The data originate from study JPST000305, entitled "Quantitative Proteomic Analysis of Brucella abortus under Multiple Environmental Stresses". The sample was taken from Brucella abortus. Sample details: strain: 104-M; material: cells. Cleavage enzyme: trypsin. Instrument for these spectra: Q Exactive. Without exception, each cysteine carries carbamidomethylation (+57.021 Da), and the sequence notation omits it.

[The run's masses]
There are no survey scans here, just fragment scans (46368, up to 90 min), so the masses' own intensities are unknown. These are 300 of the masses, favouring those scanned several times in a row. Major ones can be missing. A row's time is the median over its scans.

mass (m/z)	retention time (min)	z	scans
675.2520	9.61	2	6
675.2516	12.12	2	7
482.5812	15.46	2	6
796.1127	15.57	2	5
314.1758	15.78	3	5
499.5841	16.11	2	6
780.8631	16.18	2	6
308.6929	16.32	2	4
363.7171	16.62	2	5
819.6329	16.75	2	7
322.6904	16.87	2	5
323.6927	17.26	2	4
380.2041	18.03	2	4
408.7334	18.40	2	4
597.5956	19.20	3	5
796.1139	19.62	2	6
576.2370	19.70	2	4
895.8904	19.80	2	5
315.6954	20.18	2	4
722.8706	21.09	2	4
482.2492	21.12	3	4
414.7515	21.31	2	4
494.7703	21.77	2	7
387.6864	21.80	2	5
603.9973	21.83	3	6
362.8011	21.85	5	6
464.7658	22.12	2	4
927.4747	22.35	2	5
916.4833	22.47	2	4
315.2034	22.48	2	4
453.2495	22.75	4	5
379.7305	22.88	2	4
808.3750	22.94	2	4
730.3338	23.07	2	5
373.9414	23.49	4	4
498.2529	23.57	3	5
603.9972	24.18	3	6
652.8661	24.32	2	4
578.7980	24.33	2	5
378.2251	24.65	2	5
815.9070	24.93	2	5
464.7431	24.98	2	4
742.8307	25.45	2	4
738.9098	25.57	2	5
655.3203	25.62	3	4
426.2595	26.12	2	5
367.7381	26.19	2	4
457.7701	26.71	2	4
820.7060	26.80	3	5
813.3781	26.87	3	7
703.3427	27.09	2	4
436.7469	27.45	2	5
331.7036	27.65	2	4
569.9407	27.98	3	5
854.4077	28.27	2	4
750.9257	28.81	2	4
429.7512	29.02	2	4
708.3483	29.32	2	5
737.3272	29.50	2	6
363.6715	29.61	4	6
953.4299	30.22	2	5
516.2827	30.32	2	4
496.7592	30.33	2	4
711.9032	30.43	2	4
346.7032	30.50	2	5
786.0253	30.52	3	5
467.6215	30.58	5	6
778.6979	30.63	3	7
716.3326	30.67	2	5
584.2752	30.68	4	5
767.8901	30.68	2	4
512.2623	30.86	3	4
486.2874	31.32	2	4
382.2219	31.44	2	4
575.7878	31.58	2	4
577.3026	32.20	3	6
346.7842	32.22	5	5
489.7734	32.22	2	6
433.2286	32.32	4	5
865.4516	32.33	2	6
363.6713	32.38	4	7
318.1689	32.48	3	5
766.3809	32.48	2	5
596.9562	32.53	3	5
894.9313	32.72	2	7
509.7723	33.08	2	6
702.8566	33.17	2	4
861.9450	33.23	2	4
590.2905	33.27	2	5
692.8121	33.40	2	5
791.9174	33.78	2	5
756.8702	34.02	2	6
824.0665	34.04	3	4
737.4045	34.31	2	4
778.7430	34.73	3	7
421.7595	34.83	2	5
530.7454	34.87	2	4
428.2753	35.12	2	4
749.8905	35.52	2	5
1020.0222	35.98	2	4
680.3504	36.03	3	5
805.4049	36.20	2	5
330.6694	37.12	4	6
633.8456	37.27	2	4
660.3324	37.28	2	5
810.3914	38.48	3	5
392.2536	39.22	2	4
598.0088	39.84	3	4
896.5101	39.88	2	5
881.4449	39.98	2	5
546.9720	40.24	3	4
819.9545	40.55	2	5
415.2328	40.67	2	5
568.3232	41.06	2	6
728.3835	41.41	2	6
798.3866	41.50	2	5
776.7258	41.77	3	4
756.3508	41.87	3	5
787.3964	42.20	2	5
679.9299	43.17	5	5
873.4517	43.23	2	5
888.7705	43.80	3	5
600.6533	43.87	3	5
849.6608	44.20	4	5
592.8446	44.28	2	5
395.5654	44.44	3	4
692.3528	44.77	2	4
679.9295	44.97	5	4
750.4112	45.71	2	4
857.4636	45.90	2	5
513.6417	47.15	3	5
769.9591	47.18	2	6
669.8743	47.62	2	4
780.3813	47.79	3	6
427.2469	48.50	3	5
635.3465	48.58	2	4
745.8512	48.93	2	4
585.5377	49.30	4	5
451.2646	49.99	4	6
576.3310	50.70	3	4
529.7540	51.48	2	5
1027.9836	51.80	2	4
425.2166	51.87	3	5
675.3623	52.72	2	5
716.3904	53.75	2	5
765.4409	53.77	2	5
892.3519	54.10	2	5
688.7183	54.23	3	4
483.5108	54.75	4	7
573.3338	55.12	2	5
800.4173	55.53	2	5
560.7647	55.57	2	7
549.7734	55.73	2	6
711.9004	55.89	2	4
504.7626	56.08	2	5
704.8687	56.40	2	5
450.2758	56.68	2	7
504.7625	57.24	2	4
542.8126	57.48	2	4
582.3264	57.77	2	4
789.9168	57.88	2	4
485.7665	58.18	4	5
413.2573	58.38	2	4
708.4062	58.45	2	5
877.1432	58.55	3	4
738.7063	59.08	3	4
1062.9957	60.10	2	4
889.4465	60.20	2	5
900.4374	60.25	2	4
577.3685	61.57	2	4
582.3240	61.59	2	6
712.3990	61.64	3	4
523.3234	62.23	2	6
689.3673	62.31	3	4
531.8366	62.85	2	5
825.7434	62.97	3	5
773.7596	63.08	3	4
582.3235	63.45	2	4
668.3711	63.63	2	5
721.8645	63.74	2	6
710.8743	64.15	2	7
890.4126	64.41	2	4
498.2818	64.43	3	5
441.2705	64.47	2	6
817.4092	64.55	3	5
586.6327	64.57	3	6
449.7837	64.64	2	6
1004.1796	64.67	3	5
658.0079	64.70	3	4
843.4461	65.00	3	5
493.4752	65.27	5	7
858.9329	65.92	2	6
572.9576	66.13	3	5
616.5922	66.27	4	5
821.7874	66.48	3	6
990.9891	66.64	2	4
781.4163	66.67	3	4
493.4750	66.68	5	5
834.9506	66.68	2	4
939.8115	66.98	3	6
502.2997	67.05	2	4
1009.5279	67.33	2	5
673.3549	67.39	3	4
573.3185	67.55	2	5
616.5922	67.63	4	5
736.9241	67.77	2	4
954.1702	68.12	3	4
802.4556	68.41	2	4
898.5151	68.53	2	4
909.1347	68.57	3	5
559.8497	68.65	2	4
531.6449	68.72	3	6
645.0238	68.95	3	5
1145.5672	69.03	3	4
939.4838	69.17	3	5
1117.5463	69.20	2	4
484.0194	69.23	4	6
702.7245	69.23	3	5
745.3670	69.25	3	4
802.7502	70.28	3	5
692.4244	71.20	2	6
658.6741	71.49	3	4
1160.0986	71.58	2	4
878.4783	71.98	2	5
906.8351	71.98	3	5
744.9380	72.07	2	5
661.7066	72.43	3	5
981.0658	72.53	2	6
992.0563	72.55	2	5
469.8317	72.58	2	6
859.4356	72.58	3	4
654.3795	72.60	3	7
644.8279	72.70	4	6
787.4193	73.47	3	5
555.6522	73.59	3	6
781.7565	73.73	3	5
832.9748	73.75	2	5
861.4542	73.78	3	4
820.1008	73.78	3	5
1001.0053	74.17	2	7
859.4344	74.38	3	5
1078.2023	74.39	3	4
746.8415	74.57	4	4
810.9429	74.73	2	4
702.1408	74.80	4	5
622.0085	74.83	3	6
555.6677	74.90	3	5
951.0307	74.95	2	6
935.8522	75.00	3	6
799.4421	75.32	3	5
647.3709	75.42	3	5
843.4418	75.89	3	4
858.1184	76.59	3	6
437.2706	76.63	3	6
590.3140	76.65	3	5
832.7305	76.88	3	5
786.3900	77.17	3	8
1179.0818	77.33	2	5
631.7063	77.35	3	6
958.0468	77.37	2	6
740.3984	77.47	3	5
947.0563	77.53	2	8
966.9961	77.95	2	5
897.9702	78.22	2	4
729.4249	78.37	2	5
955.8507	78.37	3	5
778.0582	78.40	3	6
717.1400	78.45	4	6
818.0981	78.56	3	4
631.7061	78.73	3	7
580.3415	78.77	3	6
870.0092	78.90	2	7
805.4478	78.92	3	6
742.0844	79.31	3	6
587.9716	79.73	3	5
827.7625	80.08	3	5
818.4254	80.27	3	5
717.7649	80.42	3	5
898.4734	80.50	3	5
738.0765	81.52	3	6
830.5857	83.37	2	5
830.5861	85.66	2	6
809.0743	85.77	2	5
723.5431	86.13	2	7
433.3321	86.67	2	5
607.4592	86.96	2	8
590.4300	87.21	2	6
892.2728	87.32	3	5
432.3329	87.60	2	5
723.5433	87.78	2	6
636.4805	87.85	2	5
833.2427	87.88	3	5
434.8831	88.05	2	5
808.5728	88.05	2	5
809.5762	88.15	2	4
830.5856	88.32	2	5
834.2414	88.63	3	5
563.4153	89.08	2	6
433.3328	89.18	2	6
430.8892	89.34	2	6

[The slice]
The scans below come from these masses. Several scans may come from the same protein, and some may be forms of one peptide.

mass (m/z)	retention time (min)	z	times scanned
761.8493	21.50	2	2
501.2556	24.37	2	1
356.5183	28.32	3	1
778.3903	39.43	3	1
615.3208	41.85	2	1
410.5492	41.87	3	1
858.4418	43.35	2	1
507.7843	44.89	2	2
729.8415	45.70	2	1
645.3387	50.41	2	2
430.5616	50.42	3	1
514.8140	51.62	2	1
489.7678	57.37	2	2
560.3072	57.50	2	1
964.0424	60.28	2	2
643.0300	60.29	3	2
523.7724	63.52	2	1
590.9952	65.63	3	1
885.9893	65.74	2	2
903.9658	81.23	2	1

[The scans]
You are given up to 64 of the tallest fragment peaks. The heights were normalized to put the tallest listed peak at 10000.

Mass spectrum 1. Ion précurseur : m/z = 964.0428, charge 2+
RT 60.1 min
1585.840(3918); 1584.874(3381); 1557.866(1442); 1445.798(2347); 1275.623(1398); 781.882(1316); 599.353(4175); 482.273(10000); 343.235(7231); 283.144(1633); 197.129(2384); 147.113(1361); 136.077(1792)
Marked peaks: 147.113 y1 | 343.235 y3 | 1445.798 y13 | 482.273 b4 | 1275.623 b11 | 197.129 PV internal | 136.077 Imm-Y
Candidates:
1) RIPDPEFVGYTPVLPVK - 0.90
Protein: Ribonuclease E (rne, Q57DJ7)

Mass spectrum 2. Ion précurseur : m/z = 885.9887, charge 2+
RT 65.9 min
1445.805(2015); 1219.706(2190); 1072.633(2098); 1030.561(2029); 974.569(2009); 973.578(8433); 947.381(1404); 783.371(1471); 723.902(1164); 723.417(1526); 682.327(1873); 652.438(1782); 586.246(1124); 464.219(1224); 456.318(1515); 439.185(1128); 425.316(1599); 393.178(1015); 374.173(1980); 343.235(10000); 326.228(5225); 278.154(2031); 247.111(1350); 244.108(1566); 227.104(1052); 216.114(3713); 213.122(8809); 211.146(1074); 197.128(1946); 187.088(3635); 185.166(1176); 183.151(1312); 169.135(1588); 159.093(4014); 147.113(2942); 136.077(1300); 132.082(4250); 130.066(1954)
Against scan 1, the neutral mass is about 156.11 Da lighter. Recurring here: scan 1's y1, y3 and y13.
Marked peaks: 147.113 y1 | 343.235 y3 | 456.318 y4 | 652.438 y6 | 973.578 y9 | 1072.633 y10 | 1219.706 y11 | 1445.805 y13 | 723.417 y13^2+ | 211.146 b2 | 183.151 a2 | 374.173 PEF internal | 439.185 PDPE internal | 136.077 Imm-Y
Candidates:
1) IPDPEFVGYTPVLPVK - 0.99
Protein: Ribonuclease E (rne, Q57DJ7)

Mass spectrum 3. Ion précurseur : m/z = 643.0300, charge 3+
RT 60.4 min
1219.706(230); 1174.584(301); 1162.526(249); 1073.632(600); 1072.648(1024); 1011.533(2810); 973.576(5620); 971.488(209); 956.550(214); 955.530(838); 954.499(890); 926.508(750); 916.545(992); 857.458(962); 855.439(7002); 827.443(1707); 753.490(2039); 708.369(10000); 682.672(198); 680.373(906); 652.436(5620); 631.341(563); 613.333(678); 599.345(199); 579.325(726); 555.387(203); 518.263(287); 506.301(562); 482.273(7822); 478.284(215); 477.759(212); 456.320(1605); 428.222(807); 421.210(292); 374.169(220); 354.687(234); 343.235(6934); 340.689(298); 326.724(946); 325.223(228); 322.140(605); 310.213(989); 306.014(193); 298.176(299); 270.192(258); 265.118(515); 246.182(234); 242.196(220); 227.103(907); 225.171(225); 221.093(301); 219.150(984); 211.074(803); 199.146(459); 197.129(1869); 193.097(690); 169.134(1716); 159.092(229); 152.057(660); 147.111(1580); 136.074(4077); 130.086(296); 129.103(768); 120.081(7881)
Same neutral mass as scan 1, in a different charge state and at about the same time. The peaks in common include scan 1's b4, y1 and y3.
Marked peaks: 147.111 y1 | 246.182 y2 | 343.235 y3 | 456.320 y4 | 555.387 y5 | 652.436 y6 | 326.724 y6^2+ | 753.490 y7 | 916.545 y8 | 973.576 y9 | 1072.648 y10 | 1219.706 y11 | 270.192 b2 | 482.273 b4 | 579.325 b5 | 708.369 b6 | 354.687 b6^2+ | 855.439 b7 | 428.222 b7^2+ | 954.499 b8 | 477.759 b8^2+ | 1011.533 b9 | 1174.584 b10 | 129.103 y1-H2O | 130.086 y1-NH3 | 325.223 y3-H2O | 956.550 y9-NH3 | 478.284 y9-H2O^2+ | 242.196 a2 | 680.373 a6 | 827.443 a7 | 926.508 a8 | 169.134 PV-CO internal | 193.097 GY-CO internal | 197.129 PV internal | 221.093 GY internal | 227.103 PE internal | 265.118 YT internal | 298.176 TPV internal | 310.213 PVL internal | 322.140 GYT internal | 374.169 PEF internal | 421.210 VGYT internal | 120.081 Imm-F | 136.074 Imm-Y
Candidates:
1) RIPDPEFVGYTPVLPVK - 0.99
Protein: Ribonuclease E (rne, Q57DJ7)

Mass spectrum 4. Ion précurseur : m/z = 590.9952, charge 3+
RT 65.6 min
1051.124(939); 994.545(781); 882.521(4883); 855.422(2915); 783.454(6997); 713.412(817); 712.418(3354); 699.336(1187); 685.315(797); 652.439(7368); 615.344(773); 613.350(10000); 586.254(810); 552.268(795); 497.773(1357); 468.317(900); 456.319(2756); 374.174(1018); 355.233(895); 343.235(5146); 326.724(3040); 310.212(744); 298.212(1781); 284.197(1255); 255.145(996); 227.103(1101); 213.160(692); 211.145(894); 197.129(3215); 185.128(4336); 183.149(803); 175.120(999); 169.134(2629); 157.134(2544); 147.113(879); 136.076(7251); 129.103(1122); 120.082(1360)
The same neutral mass as scan 2, at another charge and at about the same time. Shared peaks include scan 2's b2, y1, y3, y4 and y6.
Marked peaks: 147.113 y1 | 343.235 y3 | 456.319 y4 | 652.439 y6 | 326.724 y6^2+ | 211.145 b2 | 552.268 b5 | 699.336 b6 | 855.422 b8 | 129.103 y1-H2O | 183.149 a2 | 310.212 PVL internal | 374.174 PEF internal | 586.254 PDPEF internal | 120.082 Imm-F | 136.076 Imm-Y
Candidates:
1) IPDPEFVGYTPVLPVK - 0.99
Protein: Ribonuclease E (rne, Q57DJ7)

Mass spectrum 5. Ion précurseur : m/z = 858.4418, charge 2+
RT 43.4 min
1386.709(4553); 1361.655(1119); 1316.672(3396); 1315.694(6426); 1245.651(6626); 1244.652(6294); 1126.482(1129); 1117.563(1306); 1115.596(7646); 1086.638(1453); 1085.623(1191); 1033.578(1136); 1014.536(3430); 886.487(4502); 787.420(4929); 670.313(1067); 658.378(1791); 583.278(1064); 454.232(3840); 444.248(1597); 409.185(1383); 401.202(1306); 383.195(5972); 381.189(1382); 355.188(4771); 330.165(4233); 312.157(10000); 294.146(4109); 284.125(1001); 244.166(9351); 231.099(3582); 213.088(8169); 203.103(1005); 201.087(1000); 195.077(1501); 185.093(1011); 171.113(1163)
Marked peaks: 244.166 y2 | 444.248 y4 | 658.378 y6 | 787.420 y7 | 886.487 y8 | 1014.536 y9 | 1115.596 y10 | 1244.652 y11 | 1315.694 y12 | 1386.709 y13 | 231.099 b2 | 330.165 b3 | 401.202 b4 | 213.088 b2-H2O | 312.157 b3-H2O | 383.195 b4-H2O | 454.232 b5-H2O | 583.278 b6-H2O | 203.103 a2 | 171.113 VA internal | 201.087 AE internal | 1245.651 y11 M+1
Candidates:
1) ETVAAETQVETIAEPK - 0.99
Protein: Ribonuclease E (rne, Q57DJ7)

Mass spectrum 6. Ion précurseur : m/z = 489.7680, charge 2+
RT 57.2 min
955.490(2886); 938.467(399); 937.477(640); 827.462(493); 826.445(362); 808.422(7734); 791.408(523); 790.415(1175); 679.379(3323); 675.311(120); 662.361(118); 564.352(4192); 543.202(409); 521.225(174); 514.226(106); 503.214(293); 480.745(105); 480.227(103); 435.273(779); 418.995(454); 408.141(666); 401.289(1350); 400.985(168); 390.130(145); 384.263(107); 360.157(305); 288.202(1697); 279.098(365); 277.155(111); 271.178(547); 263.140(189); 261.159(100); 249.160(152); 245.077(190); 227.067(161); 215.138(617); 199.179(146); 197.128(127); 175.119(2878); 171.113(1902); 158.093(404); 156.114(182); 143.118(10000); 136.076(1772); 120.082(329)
Marked peaks: 175.119 y1 | 288.202 y2 | 401.289 y3 | 564.352 y4 | 679.379 y5 | 808.422 y6 | 171.113 b2 | 158.093 y1-NH3 | 271.178 y2-NH3 | 384.263 y3-NH3 | 790.415 y6-H2O | 143.118 a2 | 227.067 ED-H2O internal | 245.077 ED internal | 249.160 YL-CO internal | 277.155 YL internal | 279.098 DY internal | 390.130 EDY-H2O internal | 408.141 EDY internal | 521.225 IEDY internal | 136.076 Imm-Y
Candidates:
1) GIEDYLLR - 0.99
Protein: Ribonuclease E (rne, Q57DJ7)

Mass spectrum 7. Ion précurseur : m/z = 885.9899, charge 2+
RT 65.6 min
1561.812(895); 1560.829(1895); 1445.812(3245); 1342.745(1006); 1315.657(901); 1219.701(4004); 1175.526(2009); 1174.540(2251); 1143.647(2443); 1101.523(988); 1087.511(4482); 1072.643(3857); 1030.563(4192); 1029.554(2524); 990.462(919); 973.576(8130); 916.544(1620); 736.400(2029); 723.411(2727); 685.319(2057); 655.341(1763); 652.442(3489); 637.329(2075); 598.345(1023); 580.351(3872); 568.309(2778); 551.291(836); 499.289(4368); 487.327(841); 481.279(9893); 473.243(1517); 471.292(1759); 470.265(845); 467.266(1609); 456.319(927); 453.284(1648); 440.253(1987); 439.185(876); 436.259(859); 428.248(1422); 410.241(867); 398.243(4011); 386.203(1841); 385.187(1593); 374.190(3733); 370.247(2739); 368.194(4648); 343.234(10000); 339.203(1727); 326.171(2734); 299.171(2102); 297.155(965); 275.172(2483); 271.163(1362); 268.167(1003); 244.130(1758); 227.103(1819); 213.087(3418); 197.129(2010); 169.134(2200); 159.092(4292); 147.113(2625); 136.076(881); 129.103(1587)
Same neutral mass as scan 4, at another charge and at about the same time. Shared peaks include that scan's y1, y3, y4 and y6.
Marked peaks: 147.113 y1 | 343.234 y3 | 456.319 y4 | 652.442 y6 | 916.544 y8 | 973.576 y9 | 1072.643 y10 | 1219.701 y11 | 1445.812 y13 | 723.411 y13^2+ | 1560.829 y14 | 326.171 b3 | 1315.657 b12 | 129.103 y1-H2O | 1101.523 b10-H2O | 439.185 PDPE internal | 473.243 PEFV internal | 685.319 PDPEFV internal | 136.076 Imm-Y
Candidates:
1) IPDPEFVGYTPVLPVK - 0.99
Protein: Ribonuclease E (rne, Q57DJ7)
Probable second peptide in the scan: ALTAAAQIGGDVDVLVAGK (2+), giving 275.172 y3 | 428.248 b5 | 487.327 y5 | 499.289 b6 | 1029.554 y11

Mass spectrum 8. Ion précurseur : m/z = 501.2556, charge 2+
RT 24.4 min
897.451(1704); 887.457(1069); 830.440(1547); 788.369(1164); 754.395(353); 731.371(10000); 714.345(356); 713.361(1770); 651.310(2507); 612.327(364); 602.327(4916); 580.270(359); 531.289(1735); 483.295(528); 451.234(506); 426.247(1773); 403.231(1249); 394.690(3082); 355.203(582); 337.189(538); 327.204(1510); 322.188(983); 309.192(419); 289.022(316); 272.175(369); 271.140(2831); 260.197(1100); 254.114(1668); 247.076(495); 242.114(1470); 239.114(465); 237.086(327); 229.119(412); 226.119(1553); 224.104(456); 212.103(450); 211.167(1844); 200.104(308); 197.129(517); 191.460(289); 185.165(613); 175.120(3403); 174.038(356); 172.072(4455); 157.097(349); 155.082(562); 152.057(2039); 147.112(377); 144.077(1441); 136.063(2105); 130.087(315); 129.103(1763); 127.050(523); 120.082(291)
Marked peaks: 175.120 y1 | 403.231 y3 | 531.289 y4 | 602.327 y5 | 731.371 y6 | 830.440 y7 | 887.457 y8 | 172.072 b2 | 271.140 b3 | 713.361 y6-H2O | 714.345 y6-NH3 | 254.114 b3-NH3 | 144.077 a2 | 129.103 GV-CO internal | 157.097 GV internal | 200.104 AQ internal | 229.119 VE internal
Candidates:
1) NGVEAQLDR - 0.99
Protein: Ribonuclease E (rne, Q57DJ7)

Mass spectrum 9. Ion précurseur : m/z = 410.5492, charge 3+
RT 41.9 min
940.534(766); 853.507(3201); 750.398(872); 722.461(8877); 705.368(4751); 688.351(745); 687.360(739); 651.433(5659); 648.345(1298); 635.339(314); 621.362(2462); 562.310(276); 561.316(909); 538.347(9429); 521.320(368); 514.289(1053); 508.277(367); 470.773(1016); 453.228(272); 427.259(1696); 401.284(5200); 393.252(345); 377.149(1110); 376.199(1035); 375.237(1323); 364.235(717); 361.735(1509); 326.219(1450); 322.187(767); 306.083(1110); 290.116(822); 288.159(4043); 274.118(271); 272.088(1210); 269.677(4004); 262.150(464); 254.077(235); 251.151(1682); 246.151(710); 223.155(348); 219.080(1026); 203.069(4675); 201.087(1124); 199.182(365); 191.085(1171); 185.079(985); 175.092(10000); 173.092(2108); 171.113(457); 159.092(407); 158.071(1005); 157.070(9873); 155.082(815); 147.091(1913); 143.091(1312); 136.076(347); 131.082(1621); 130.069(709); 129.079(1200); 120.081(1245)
Marked peaks: 401.284 y3 | 538.347 y4 | 269.677 y4^2+ | 651.433 y5 | 326.219 y5^2+ | 722.461 y6 | 361.735 y6^2+ | 853.507 y7 | 427.259 y7^2+ | 940.534 y8 | 470.773 y8^2+ | 514.289 y9^2+ | 203.069 b2 | 521.320 y4-NH3 | 272.088 b3-H2O | 191.085 SM-CO internal | 219.080 SM internal | 223.155 LH-CO internal | 251.151 LH internal | 290.116 SMA internal | 322.187 ALH internal | 364.235 LHI internal | 377.149 SSMA internal | 453.228 MALH internal
Candidates:
1) SDSSMALHIIR - 0.99
Protein: Ribonuclease E (rne, Q57DJ7)
Probable second peptide in the scan: AELDFVK (2+), giving 201.087 b2 | 393.252 y3 | 508.277 y4 | 621.362 y5 | 750.398 y6

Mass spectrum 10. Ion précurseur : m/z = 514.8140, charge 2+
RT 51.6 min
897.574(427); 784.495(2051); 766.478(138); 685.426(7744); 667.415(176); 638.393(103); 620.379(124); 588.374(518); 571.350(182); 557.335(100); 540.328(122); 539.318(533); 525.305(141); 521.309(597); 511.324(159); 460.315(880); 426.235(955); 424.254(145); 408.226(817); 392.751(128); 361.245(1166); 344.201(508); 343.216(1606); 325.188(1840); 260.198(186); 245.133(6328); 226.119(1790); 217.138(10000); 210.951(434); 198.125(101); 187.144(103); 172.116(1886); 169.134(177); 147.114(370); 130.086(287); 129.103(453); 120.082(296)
Marked peaks: 147.114 y1 | 260.198 y2 | 361.245 y3 | 460.315 y4 | 588.374 y5 | 685.426 y6 | 343.216 y6^2+ | 784.495 y7 | 392.751 y7^2+ | 897.574 y8 | 245.133 b2 | 344.201 b3 | 129.103 y1-H2O | 130.086 y1-NH3 | 571.350 y5-NH3 | 667.415 y6-H2O | 766.478 y7-H2O | 217.138 a2 | 198.125 PQ-CO internal | 226.119 PQ internal | 325.188 VPQ internal | 424.254 VPQV internal | 426.235 PQVT internal | 539.318 PQVTL internal
Candidates:
1) MLVPQVTLK - 0.99
Protein: Ribonuclease E (rne, Q57DJ7)

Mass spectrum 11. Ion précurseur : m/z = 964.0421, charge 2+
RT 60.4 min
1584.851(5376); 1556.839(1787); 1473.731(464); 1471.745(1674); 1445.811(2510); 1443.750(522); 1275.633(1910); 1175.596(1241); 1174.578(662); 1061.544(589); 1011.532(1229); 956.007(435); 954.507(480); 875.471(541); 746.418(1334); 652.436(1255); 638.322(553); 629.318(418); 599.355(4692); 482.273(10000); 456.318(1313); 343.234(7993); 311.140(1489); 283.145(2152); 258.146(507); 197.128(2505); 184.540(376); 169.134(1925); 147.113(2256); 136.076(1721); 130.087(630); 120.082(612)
The same precursor as scan 1 and at about the same time. Shared peaks include that scan's b4, b11, y1, y3 and y13.
Marked peaks: 147.113 y1 | 343.234 y3 | 456.318 y4 | 652.436 y6 | 1445.811 y13 | 482.273 b4 | 954.507 b8 | 1011.532 b9 | 1174.578 b10 | 1275.633 b11 | 638.322 b11^2+ | 1471.745 b13 | 1584.851 b14 | 130.087 y1-NH3 | 629.318 b11-H2O^2+ | 1556.839 a14 | 169.134 PV-CO internal | 197.128 PV internal | 120.082 Imm-F | 136.076 Imm-Y
Candidates:
1) RIPDPEFVGYTPVLPVK - 0.99
Protein: Ribonuclease E (rne, Q57DJ7)

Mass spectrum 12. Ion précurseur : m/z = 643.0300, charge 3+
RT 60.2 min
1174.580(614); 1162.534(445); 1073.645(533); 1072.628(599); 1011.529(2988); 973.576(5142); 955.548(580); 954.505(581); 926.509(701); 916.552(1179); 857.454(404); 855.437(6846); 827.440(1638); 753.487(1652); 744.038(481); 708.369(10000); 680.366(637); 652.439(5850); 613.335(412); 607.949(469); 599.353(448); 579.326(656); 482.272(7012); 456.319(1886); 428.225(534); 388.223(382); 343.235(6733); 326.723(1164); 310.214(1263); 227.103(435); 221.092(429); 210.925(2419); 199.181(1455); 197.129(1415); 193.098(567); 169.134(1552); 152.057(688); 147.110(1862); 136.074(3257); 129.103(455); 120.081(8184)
Same precursor as scan 3 and at about the same time. The peaks in common include scan 3's b10, y3, y4, y6, y6^2+, y7, y8 and y9.
Marked peaks: 343.235 y3 | 456.319 y4 | 652.439 y6 | 326.723 y6^2+ | 753.487 y7 | 916.552 y8 | 973.576 y9 | 482.272 b4 | 579.326 b5 | 708.369 b6 | 855.437 b7 | 428.225 b7^2+ | 954.505 b8 | 1011.529 b9 | 1174.580 b10 | 129.103 y1-H2O | 827.440 a7 | 926.509 a8 | 169.134 PV-CO internal | 193.098 GY-CO internal | 197.129 PV internal | 221.092 GY internal | 227.103 PE internal | 310.214 PVL internal | 120.081 Imm-F | 136.074 Imm-Y
Candidates:
1) RIPDPEFVGYTPVLPVK - 0.99
Protein: Ribonuclease E (rne, Q57DJ7)

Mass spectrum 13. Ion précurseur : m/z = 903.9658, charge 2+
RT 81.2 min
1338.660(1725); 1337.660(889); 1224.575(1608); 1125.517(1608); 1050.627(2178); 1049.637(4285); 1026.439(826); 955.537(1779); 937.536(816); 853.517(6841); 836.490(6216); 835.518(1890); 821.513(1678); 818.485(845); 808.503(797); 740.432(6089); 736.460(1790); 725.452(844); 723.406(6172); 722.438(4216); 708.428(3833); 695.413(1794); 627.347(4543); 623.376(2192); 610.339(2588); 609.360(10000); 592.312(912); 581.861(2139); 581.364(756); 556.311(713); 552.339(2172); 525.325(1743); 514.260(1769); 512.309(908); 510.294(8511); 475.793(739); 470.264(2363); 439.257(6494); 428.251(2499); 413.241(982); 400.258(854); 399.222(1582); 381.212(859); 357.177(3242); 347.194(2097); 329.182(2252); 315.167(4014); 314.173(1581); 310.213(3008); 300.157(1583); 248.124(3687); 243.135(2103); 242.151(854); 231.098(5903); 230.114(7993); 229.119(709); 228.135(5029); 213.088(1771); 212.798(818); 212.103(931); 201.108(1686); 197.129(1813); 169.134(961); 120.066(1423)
Marked peaks: 1026.439 y8 | 1125.517 y9 | 1224.575 y10 | 1337.660 y11 | 229.119 b2 | 300.157 b3 | 357.177 b4 | 470.264 b5 | 329.182 a4
Candidates:
1) DLAGLIVVDFIDMEEK - 0.90
Protein: Ribonuclease E (rne, Q57DJ7)

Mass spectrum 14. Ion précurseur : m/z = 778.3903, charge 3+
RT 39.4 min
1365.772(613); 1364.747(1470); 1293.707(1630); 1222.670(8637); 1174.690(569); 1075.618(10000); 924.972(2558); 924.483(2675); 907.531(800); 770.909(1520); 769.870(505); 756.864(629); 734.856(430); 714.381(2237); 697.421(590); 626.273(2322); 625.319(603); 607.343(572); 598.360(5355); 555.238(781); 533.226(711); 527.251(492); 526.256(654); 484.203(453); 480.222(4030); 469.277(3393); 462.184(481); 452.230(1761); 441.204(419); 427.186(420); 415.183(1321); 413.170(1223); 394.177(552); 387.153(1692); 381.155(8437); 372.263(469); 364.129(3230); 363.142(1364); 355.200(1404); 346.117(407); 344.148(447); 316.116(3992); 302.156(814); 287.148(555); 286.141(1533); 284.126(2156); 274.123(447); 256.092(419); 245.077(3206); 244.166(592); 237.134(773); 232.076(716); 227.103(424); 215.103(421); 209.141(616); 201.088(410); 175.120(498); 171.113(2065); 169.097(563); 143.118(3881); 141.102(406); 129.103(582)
Marked peaks: 244.166 y2 | 372.263 y3 | 598.360 y5 | 697.421 y6 | 1222.670 y11 | 1293.707 y12 | 1364.747 y13 | 924.483 y18^2+ | 171.113 b2 | 286.141 b3 | 415.183 b4 | 129.103 y1-H2O | 907.531 y8-H2O | 143.118 a2 | 284.126 PAD internal | 316.116 DEA internal | 344.148 VDE internal | 355.200 PEK internal | 387.153 ADEA internal | 413.170 DEAP internal | 427.186 PAEE internal | 484.203 PADEA internal | 526.256 PAEEV internal | 625.319 PAEEVV internal
Candidates:
1) AVDEAPADEAAAPAEEVVPEKPK - 0.99
Protein: Ribonuclease E (rne, Q57DJ7)

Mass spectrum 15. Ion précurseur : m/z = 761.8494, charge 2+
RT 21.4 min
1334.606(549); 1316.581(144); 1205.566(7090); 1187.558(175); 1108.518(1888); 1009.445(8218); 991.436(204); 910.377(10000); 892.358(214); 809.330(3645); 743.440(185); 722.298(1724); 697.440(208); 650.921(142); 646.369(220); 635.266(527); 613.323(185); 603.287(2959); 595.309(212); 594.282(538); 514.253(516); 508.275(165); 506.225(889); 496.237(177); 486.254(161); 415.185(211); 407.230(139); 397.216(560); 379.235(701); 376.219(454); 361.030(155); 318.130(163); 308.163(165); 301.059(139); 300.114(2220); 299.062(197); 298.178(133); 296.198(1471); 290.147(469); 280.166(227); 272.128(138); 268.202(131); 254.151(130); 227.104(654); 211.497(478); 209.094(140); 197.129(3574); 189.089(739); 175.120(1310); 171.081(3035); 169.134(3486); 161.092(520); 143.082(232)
Marked peaks: 175.120 y1 | 290.147 y2 | 506.225 y4 | 635.266 y5 | 722.298 y6 | 809.330 y7 | 910.377 y8 | 1009.445 y9 | 1108.518 y10 | 1205.566 y11 | 603.287 y11^2+ | 1334.606 y12 | 189.089 b2 | 318.130 b3 | 415.185 b4 | 514.253 b5 | 613.323 b6 | 892.358 y8-H2O | 991.436 y9-H2O | 1187.558 y11-H2O | 594.282 y11-H2O^2+ | 496.237 b5-H2O | 595.309 b6-H2O | 161.092 a2 | 486.254 a5 | 169.134 PV-CO internal | 197.129 PV internal | 209.094 EP-H2O internal | 227.104 EP internal | 296.198 PVV internal
Candidates:
1) STEPVVTSSESEDR - 0.99
Protein: Ribonuclease E (rne, Q57DJ7)

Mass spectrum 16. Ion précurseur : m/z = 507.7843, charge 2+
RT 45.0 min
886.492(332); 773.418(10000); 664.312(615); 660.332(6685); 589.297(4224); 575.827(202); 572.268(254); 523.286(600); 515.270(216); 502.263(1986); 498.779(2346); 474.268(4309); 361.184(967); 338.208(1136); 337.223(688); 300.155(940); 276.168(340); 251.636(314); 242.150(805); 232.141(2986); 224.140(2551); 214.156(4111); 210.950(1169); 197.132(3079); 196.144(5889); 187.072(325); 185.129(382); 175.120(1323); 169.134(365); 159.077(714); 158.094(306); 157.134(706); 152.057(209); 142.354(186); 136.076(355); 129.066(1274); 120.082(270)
Marked peaks: 175.120 y1 | 232.141 y2 | 361.184 y3 | 474.268 y4 | 589.297 y5 | 660.332 y6 | 773.418 y7 | 242.150 b2 | 158.094 y1-NH3 | 572.268 y5-NH3 | 224.140 b2-H2O | 337.223 b3-H2O | 338.208 b3-NH3 | 523.286 b5-H2O | 214.156 a2 | 498.779 prec-H2O^2+ | 157.134 LA-CO internal | 159.077 AD-CO internal | 185.129 LA internal | 187.072 AD internal | 300.155 LAD internal
Candidates:
1) QILADLEGR - 0.99
Protein: Ribonuclease E (rne, Q57DJ7)

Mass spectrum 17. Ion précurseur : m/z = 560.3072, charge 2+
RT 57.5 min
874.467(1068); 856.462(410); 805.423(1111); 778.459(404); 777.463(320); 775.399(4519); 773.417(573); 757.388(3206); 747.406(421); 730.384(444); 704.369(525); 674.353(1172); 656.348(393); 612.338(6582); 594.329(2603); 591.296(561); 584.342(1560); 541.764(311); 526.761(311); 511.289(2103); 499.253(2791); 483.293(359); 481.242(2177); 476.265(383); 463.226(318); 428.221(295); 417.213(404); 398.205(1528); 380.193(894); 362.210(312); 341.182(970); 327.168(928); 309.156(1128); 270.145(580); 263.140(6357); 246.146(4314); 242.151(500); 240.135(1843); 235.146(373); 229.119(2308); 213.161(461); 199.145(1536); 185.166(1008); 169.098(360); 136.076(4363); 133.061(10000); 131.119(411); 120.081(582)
Marked peaks: 133.061 y1 | 246.146 y2 | 270.145 b3 | 341.182 b4 | 428.221 b5 | 499.253 b6 | 612.338 b7 | 775.399 b8 | 874.467 b9 | 229.119 y2-NH3 | 481.242 b6-H2O | 594.329 b7-H2O | 757.388 b8-H2O | 856.462 b9-H2O | 242.151 a3 | 584.342 a7 | 747.406 a8 | 169.098 PA internal | 185.166 VL-CO internal | 213.161 VL internal | 235.146 YV-CO internal | 240.135 PAA internal | 263.140 YV internal | 327.168 PAAS internal | 398.205 PAASA internal | 511.289 PAASAL internal | 136.076 Imm-Y
Candidates:
1) TPAASALYVLN - 0.99
Protein: Ribonuclease E (rne, Q57DJ7)

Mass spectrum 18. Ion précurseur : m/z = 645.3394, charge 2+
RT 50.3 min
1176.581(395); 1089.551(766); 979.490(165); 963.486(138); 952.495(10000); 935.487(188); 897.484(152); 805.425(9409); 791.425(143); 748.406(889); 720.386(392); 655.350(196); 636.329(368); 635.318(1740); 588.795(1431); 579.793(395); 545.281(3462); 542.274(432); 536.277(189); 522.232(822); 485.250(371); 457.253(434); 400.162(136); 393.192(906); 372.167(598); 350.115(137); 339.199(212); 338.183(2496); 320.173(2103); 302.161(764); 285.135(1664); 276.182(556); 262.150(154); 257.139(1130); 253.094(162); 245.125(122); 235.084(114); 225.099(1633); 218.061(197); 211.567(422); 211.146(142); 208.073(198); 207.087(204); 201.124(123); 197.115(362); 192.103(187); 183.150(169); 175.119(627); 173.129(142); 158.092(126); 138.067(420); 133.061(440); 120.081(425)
Marked peaks: 175.119 y1 | 262.150 y2 | 393.192 y3 | 522.232 y4 | 635.318 y5 | 748.406 y6 | 805.425 y7 | 952.495 y8 | 1089.551 y9 | 545.281 y9^2+ | 1176.581 y10 | 588.795 y10^2+ | 201.124 b2 | 338.183 b3 | 485.250 b4 | 542.274 b5 | 655.350 b6 | 897.484 b8 | 158.092 y1-NH3 | 245.125 y2-NH3 | 536.277 y9-H2O^2+ | 579.793 y10-H2O^2+ | 320.173 b3-H2O | 173.129 a2 | 457.253 a4 | 636.329 prec-H2O^2+ | 207.087 SH-H2O internal | 225.099 SH internal | 257.139 HF-CO internal | 285.135 HF internal | 372.167 SHF internal | 120.081 Imm-F
Candidates:
1) ISHFGLLEMSR - 0.99
Protein: Ribonuclease E (rne, Q57DJ7)

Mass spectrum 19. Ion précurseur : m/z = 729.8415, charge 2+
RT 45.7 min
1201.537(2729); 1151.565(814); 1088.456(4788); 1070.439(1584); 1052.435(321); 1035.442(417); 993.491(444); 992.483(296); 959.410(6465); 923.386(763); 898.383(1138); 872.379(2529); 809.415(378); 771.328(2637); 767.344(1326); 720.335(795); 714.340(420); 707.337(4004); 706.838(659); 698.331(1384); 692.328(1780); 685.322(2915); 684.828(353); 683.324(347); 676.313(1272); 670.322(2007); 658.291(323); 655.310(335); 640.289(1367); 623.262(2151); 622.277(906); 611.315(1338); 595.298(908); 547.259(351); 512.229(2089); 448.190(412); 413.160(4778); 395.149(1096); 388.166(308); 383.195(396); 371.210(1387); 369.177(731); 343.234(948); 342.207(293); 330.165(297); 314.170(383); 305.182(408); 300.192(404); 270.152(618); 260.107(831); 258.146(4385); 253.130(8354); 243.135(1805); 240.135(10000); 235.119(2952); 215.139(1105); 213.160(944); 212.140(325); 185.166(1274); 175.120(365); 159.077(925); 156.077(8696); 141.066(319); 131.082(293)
Marked peaks: 156.077 y1 | 253.130 y2 | 413.160 y3 | 512.229 y4 | 640.289 y5 | 771.328 y6 | 872.379 y7 | 959.410 y8 | 1088.456 y9 | 1201.537 y10 | 159.077 b2 | 258.146 b3 | 235.119 y2-H2O | 395.149 y3-H2O | 623.262 y5-NH3 | 1070.439 y9-H2O | 685.322 y12-H2O^2+ | 141.066 b2-H2O | 240.135 b3-H2O | 131.082 a2 | 185.166 VL-CO internal | 213.160 VL internal | 215.139 LE-CO internal | 243.135 LE internal | 260.107 MQ internal | 300.192 SVL internal | 330.165 LES internal | 388.166 QVC internal | 448.190 STMQ internal
Candidates:
1) ASVLESTMQVCPH - 0.99
Protein: Ribonuclease E (rne, Q57DJ7)

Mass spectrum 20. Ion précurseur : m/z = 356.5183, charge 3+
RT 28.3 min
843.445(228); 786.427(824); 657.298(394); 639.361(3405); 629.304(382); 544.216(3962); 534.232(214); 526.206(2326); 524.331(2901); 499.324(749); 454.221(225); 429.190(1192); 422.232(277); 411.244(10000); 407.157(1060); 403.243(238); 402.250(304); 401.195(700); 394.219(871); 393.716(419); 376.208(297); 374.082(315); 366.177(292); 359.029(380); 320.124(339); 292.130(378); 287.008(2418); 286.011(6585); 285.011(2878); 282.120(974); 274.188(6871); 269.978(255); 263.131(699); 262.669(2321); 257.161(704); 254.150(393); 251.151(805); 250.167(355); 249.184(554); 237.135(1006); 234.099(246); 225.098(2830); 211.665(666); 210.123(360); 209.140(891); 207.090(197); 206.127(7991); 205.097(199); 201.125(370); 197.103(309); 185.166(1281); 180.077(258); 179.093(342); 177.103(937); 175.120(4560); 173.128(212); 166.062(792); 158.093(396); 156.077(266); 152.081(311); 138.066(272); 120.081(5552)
Marked peaks: 175.120 y1 | 274.188 y2 | 411.244 y3 | 206.127 y3^2+ | 524.331 y4 | 262.669 y4^2+ | 639.361 y5 | 786.427 y6 | 393.716 y6^2+ | 843.445 y7 | 422.232 y7^2+ | 225.098 b2 | 282.120 b3 | 429.190 b4 | 544.216 b5 | 657.298 b6 | 158.093 y1-NH3 | 257.161 y2-NH3 | 394.219 y3-NH3 | 207.090 b2-H2O | 526.206 b5-H2O | 197.103 a2 | 401.195 a4 | 629.304 a6 | 177.103 GF-CO internal | 205.097 GF internal | 209.140 HV-CO internal | 237.135 HV internal | 251.151 IH internal | 292.130 SGF internal | 320.124 GFD internal | 366.177 DIH internal | 407.157 SGFD internal | 120.081 Imm-F
Candidates:
1) HSGFDIHVR - 0.99
Protein: Ribonuclease E (rne, Q57DJ7)

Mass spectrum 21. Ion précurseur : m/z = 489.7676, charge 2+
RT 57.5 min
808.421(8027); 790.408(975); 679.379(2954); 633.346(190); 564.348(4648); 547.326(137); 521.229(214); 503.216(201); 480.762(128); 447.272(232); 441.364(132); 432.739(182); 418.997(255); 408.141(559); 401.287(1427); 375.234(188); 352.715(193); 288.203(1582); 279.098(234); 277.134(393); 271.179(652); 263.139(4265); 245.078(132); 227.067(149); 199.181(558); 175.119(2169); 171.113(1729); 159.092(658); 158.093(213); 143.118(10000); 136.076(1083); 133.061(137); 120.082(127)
The same precursor as scan 6 and at about the same time. Shared peaks include scan 6's b2, y1, y2, y3, y4, y5 and y6.
Marked peaks: 175.119 y1 | 288.203 y2 | 401.287 y3 | 564.348 y4 | 679.379 y5 | 808.421 y6 | 171.113 b2 | 158.093 y1-NH3 | 271.179 y2-NH3 | 547.326 y4-NH3 | 790.408 y6-H2O | 143.118 a2 | 480.762 prec-H2O^2+ | 227.067 ED-H2O internal | 245.078 ED internal | 279.098 DY internal | 408.141 EDY internal | 521.229 IEDY internal | 136.076 Imm-Y
Candidates:
1) GIEDYLLR - 0.99
Protein: Ribonuclease E (rne, Q57DJ7)

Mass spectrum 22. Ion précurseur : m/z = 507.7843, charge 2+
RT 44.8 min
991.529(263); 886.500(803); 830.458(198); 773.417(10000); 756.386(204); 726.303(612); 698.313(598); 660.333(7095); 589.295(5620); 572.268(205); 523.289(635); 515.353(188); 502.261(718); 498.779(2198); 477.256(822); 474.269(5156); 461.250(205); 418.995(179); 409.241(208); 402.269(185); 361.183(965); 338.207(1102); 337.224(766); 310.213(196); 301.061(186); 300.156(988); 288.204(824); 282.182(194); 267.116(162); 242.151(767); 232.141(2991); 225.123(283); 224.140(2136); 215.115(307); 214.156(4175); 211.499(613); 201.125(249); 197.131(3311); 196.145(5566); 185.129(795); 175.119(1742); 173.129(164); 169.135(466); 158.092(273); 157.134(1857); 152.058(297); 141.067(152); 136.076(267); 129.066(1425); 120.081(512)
Same precursor as scan 16 and at about the same time. Shared peaks include that scan's b2, y1, y2, y3, y4, y5, y6 and y7.
Marked peaks: 175.119 y1 | 232.141 y2 | 361.183 y3 | 474.269 y4 | 589.295 y5 | 660.333 y6 | 773.417 y7 | 886.500 y8 | 242.151 b2 | 158.092 y1-NH3 | 215.115 y2-NH3 | 572.268 y5-NH3 | 756.386 y7-NH3 | 224.140 b2-H2O | 225.123 b2-NH3 | 337.224 b3-H2O | 338.207 b3-NH3 | 523.289 b5-H2O | 214.156 a2 | 498.779 prec-H2O^2+ | 157.134 LA-CO internal | 185.129 LA internal | 300.156 LAD internal
Candidates:
1) QILADLEGR - 0.99
Protein: Ribonuclease E (rne, Q57DJ7)

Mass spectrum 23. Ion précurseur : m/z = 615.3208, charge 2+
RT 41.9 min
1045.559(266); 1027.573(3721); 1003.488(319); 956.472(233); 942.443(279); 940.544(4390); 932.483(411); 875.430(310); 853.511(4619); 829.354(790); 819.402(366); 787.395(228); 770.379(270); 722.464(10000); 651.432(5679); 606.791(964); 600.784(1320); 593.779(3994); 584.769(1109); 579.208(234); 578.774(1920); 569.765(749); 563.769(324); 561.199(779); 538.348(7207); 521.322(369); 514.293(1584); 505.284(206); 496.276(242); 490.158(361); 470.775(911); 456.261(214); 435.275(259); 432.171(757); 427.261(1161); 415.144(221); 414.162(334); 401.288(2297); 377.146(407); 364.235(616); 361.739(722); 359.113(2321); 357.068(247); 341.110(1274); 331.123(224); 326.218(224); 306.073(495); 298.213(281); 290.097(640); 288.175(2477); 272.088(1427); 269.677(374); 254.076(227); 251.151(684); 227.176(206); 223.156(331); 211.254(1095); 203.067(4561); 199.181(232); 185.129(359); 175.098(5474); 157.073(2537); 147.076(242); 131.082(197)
Same neutral mass as scan 9, in a different charge state and at about the same time. Recurring here: that scan's y5^2+, y6, y6^2+, y7, y7^2+, y8, y8^2+ and y9^2+.
Marked peaks: 401.288 y3 | 538.348 y4 | 651.432 y5 | 326.218 y5^2+ | 722.464 y6 | 361.739 y6^2+ | 853.511 y7 | 427.261 y7^2+ | 940.544 y8 | 470.775 y8^2+ | 1027.573 y9 | 514.293 y9^2+ | 203.067 b2 | 290.097 b3 | 579.208 b6 | 829.354 b8 | 942.443 b9 | 521.322 y4-NH3 | 505.284 y9-H2O^2+ | 272.088 b3-H2O | 490.158 b5-H2O | 561.199 b6-H2O | 185.129 AL internal | 199.181 II-CO internal | 223.156 LH-CO internal | 227.176 II internal | 251.151 LH internal | 364.235 LHI internal | 435.275 ALHI internal
Candidates:
1) SDSSMALHIIR - 0.99
Protein: Ribonuclease E (rne, Q57DJ7)

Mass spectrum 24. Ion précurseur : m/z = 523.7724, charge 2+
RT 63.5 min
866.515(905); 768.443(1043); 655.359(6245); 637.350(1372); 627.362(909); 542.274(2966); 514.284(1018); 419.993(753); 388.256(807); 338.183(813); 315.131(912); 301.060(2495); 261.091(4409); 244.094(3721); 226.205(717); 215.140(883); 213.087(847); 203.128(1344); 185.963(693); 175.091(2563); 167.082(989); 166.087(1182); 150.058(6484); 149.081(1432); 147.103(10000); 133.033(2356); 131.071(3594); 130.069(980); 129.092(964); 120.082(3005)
Relative to scan 18, this peptide measures about 243.13 Da lighter. The peaks in common include scan 18's b3, b5 and b6. Moved by the same mass: scan 18's y3 to 150.058 (y1 here).
Marked peaks: 150.058 y1 | 338.183 b3 | 542.274 b5 | 655.359 b6 | 768.443 b7 | 261.091 y2-H2O | 637.350 b6-H2O | 627.362 a6 | 120.082 Imm-F
Candidates:
1) ISHFGLLEM - 0.99
Protein: Ribonuclease E (rne, Q57DJ7)

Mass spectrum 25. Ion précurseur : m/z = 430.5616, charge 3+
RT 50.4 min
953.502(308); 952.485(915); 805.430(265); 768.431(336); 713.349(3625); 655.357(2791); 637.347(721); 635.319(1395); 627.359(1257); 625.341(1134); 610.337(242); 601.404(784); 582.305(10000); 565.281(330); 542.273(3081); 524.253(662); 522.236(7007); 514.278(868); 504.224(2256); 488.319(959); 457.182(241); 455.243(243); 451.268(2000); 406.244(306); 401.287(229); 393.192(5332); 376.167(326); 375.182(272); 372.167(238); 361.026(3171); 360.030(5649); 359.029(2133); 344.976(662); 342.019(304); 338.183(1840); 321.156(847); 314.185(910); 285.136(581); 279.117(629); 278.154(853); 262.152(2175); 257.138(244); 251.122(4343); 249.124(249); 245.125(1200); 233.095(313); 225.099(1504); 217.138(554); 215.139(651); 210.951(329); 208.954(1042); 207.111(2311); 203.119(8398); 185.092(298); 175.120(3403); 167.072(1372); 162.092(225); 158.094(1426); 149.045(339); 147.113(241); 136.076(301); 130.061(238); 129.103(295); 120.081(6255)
Same neutral mass as scan 18, at another charge and at about the same time. The peaks in common include scan 18's b6, y1, y2, y3, y4, y5, y7 and y8.
Marked peaks: 175.120 y1 | 262.152 y2 | 393.192 y3 | 522.236 y4 | 635.319 y5 | 805.430 y7 | 952.485 y8 | 338.183 b3 | 542.273 b5 | 655.357 b6 | 158.094 y1-NH3 | 245.125 y2-NH3 | 375.182 y3-H2O | 376.167 y3-NH3 | 504.224 y4-H2O | 637.347 b6-H2O | 514.278 a5 | 627.359 a6 | 225.099 SH internal | 257.138 HF-CO internal | 285.136 HF internal | 372.167 SHF internal | 455.243 HFGL internal | 120.081 Imm-F
Candidates:
1) ISHFGLLEMSR - 0.99
Protein: Ribonuclease E (rne, Q57DJ7)

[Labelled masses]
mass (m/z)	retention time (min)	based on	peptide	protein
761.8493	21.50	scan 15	STEPVVTSSESEDR	rne
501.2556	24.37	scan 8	NGVEAQLDR	rne
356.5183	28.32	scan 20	HSGFDIHVR	rne
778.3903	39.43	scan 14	AVDEAPADEAAAPAEEVVPEKPK	rne
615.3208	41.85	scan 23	SDSSMALHIIR	rne
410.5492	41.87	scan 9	SDSSMALHIIR	rne
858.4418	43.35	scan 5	ETVAAETQVETIAEPK	rne
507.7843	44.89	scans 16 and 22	QILADLEGR	rne
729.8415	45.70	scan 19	ASVLESTMQVCPH	rne
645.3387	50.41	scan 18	ISHFGLLEMSR	rne
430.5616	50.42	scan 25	ISHFGLLEMSR	rne
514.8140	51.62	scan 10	MLVPQVTLK	rne
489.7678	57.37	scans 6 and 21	GIEDYLLR	rne
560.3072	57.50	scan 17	TPAASALYVLN	rne
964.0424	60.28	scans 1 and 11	RIPDPEFVGYTPVLPVK	rne
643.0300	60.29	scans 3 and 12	RIPDPEFVGYTPVLPVK	rne
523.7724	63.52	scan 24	ISHFGLLEM	rne
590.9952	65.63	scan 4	IPDPEFVGYTPVLPVK	rne
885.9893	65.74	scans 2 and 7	IPDPEFVGYTPVLPVK	rne
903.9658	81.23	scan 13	DLAGLIVVDFIDMEEK	rne

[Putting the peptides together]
- Scans 1, 2, 3, 4, 5, 6, 7, 8, 9, 10, 11, 12, 13, 14, 15, 16, 17, 18, 19, 20, 21, 22, 23, 24 and 25: 16 peptides of Ribonuclease E (rne, Q57DJ7). These scans cover residues 397-414, 466-481, 507-517, 522-534, 543-581, 585-593, 747-763, 835-857 and 879-908 of its 922 residues.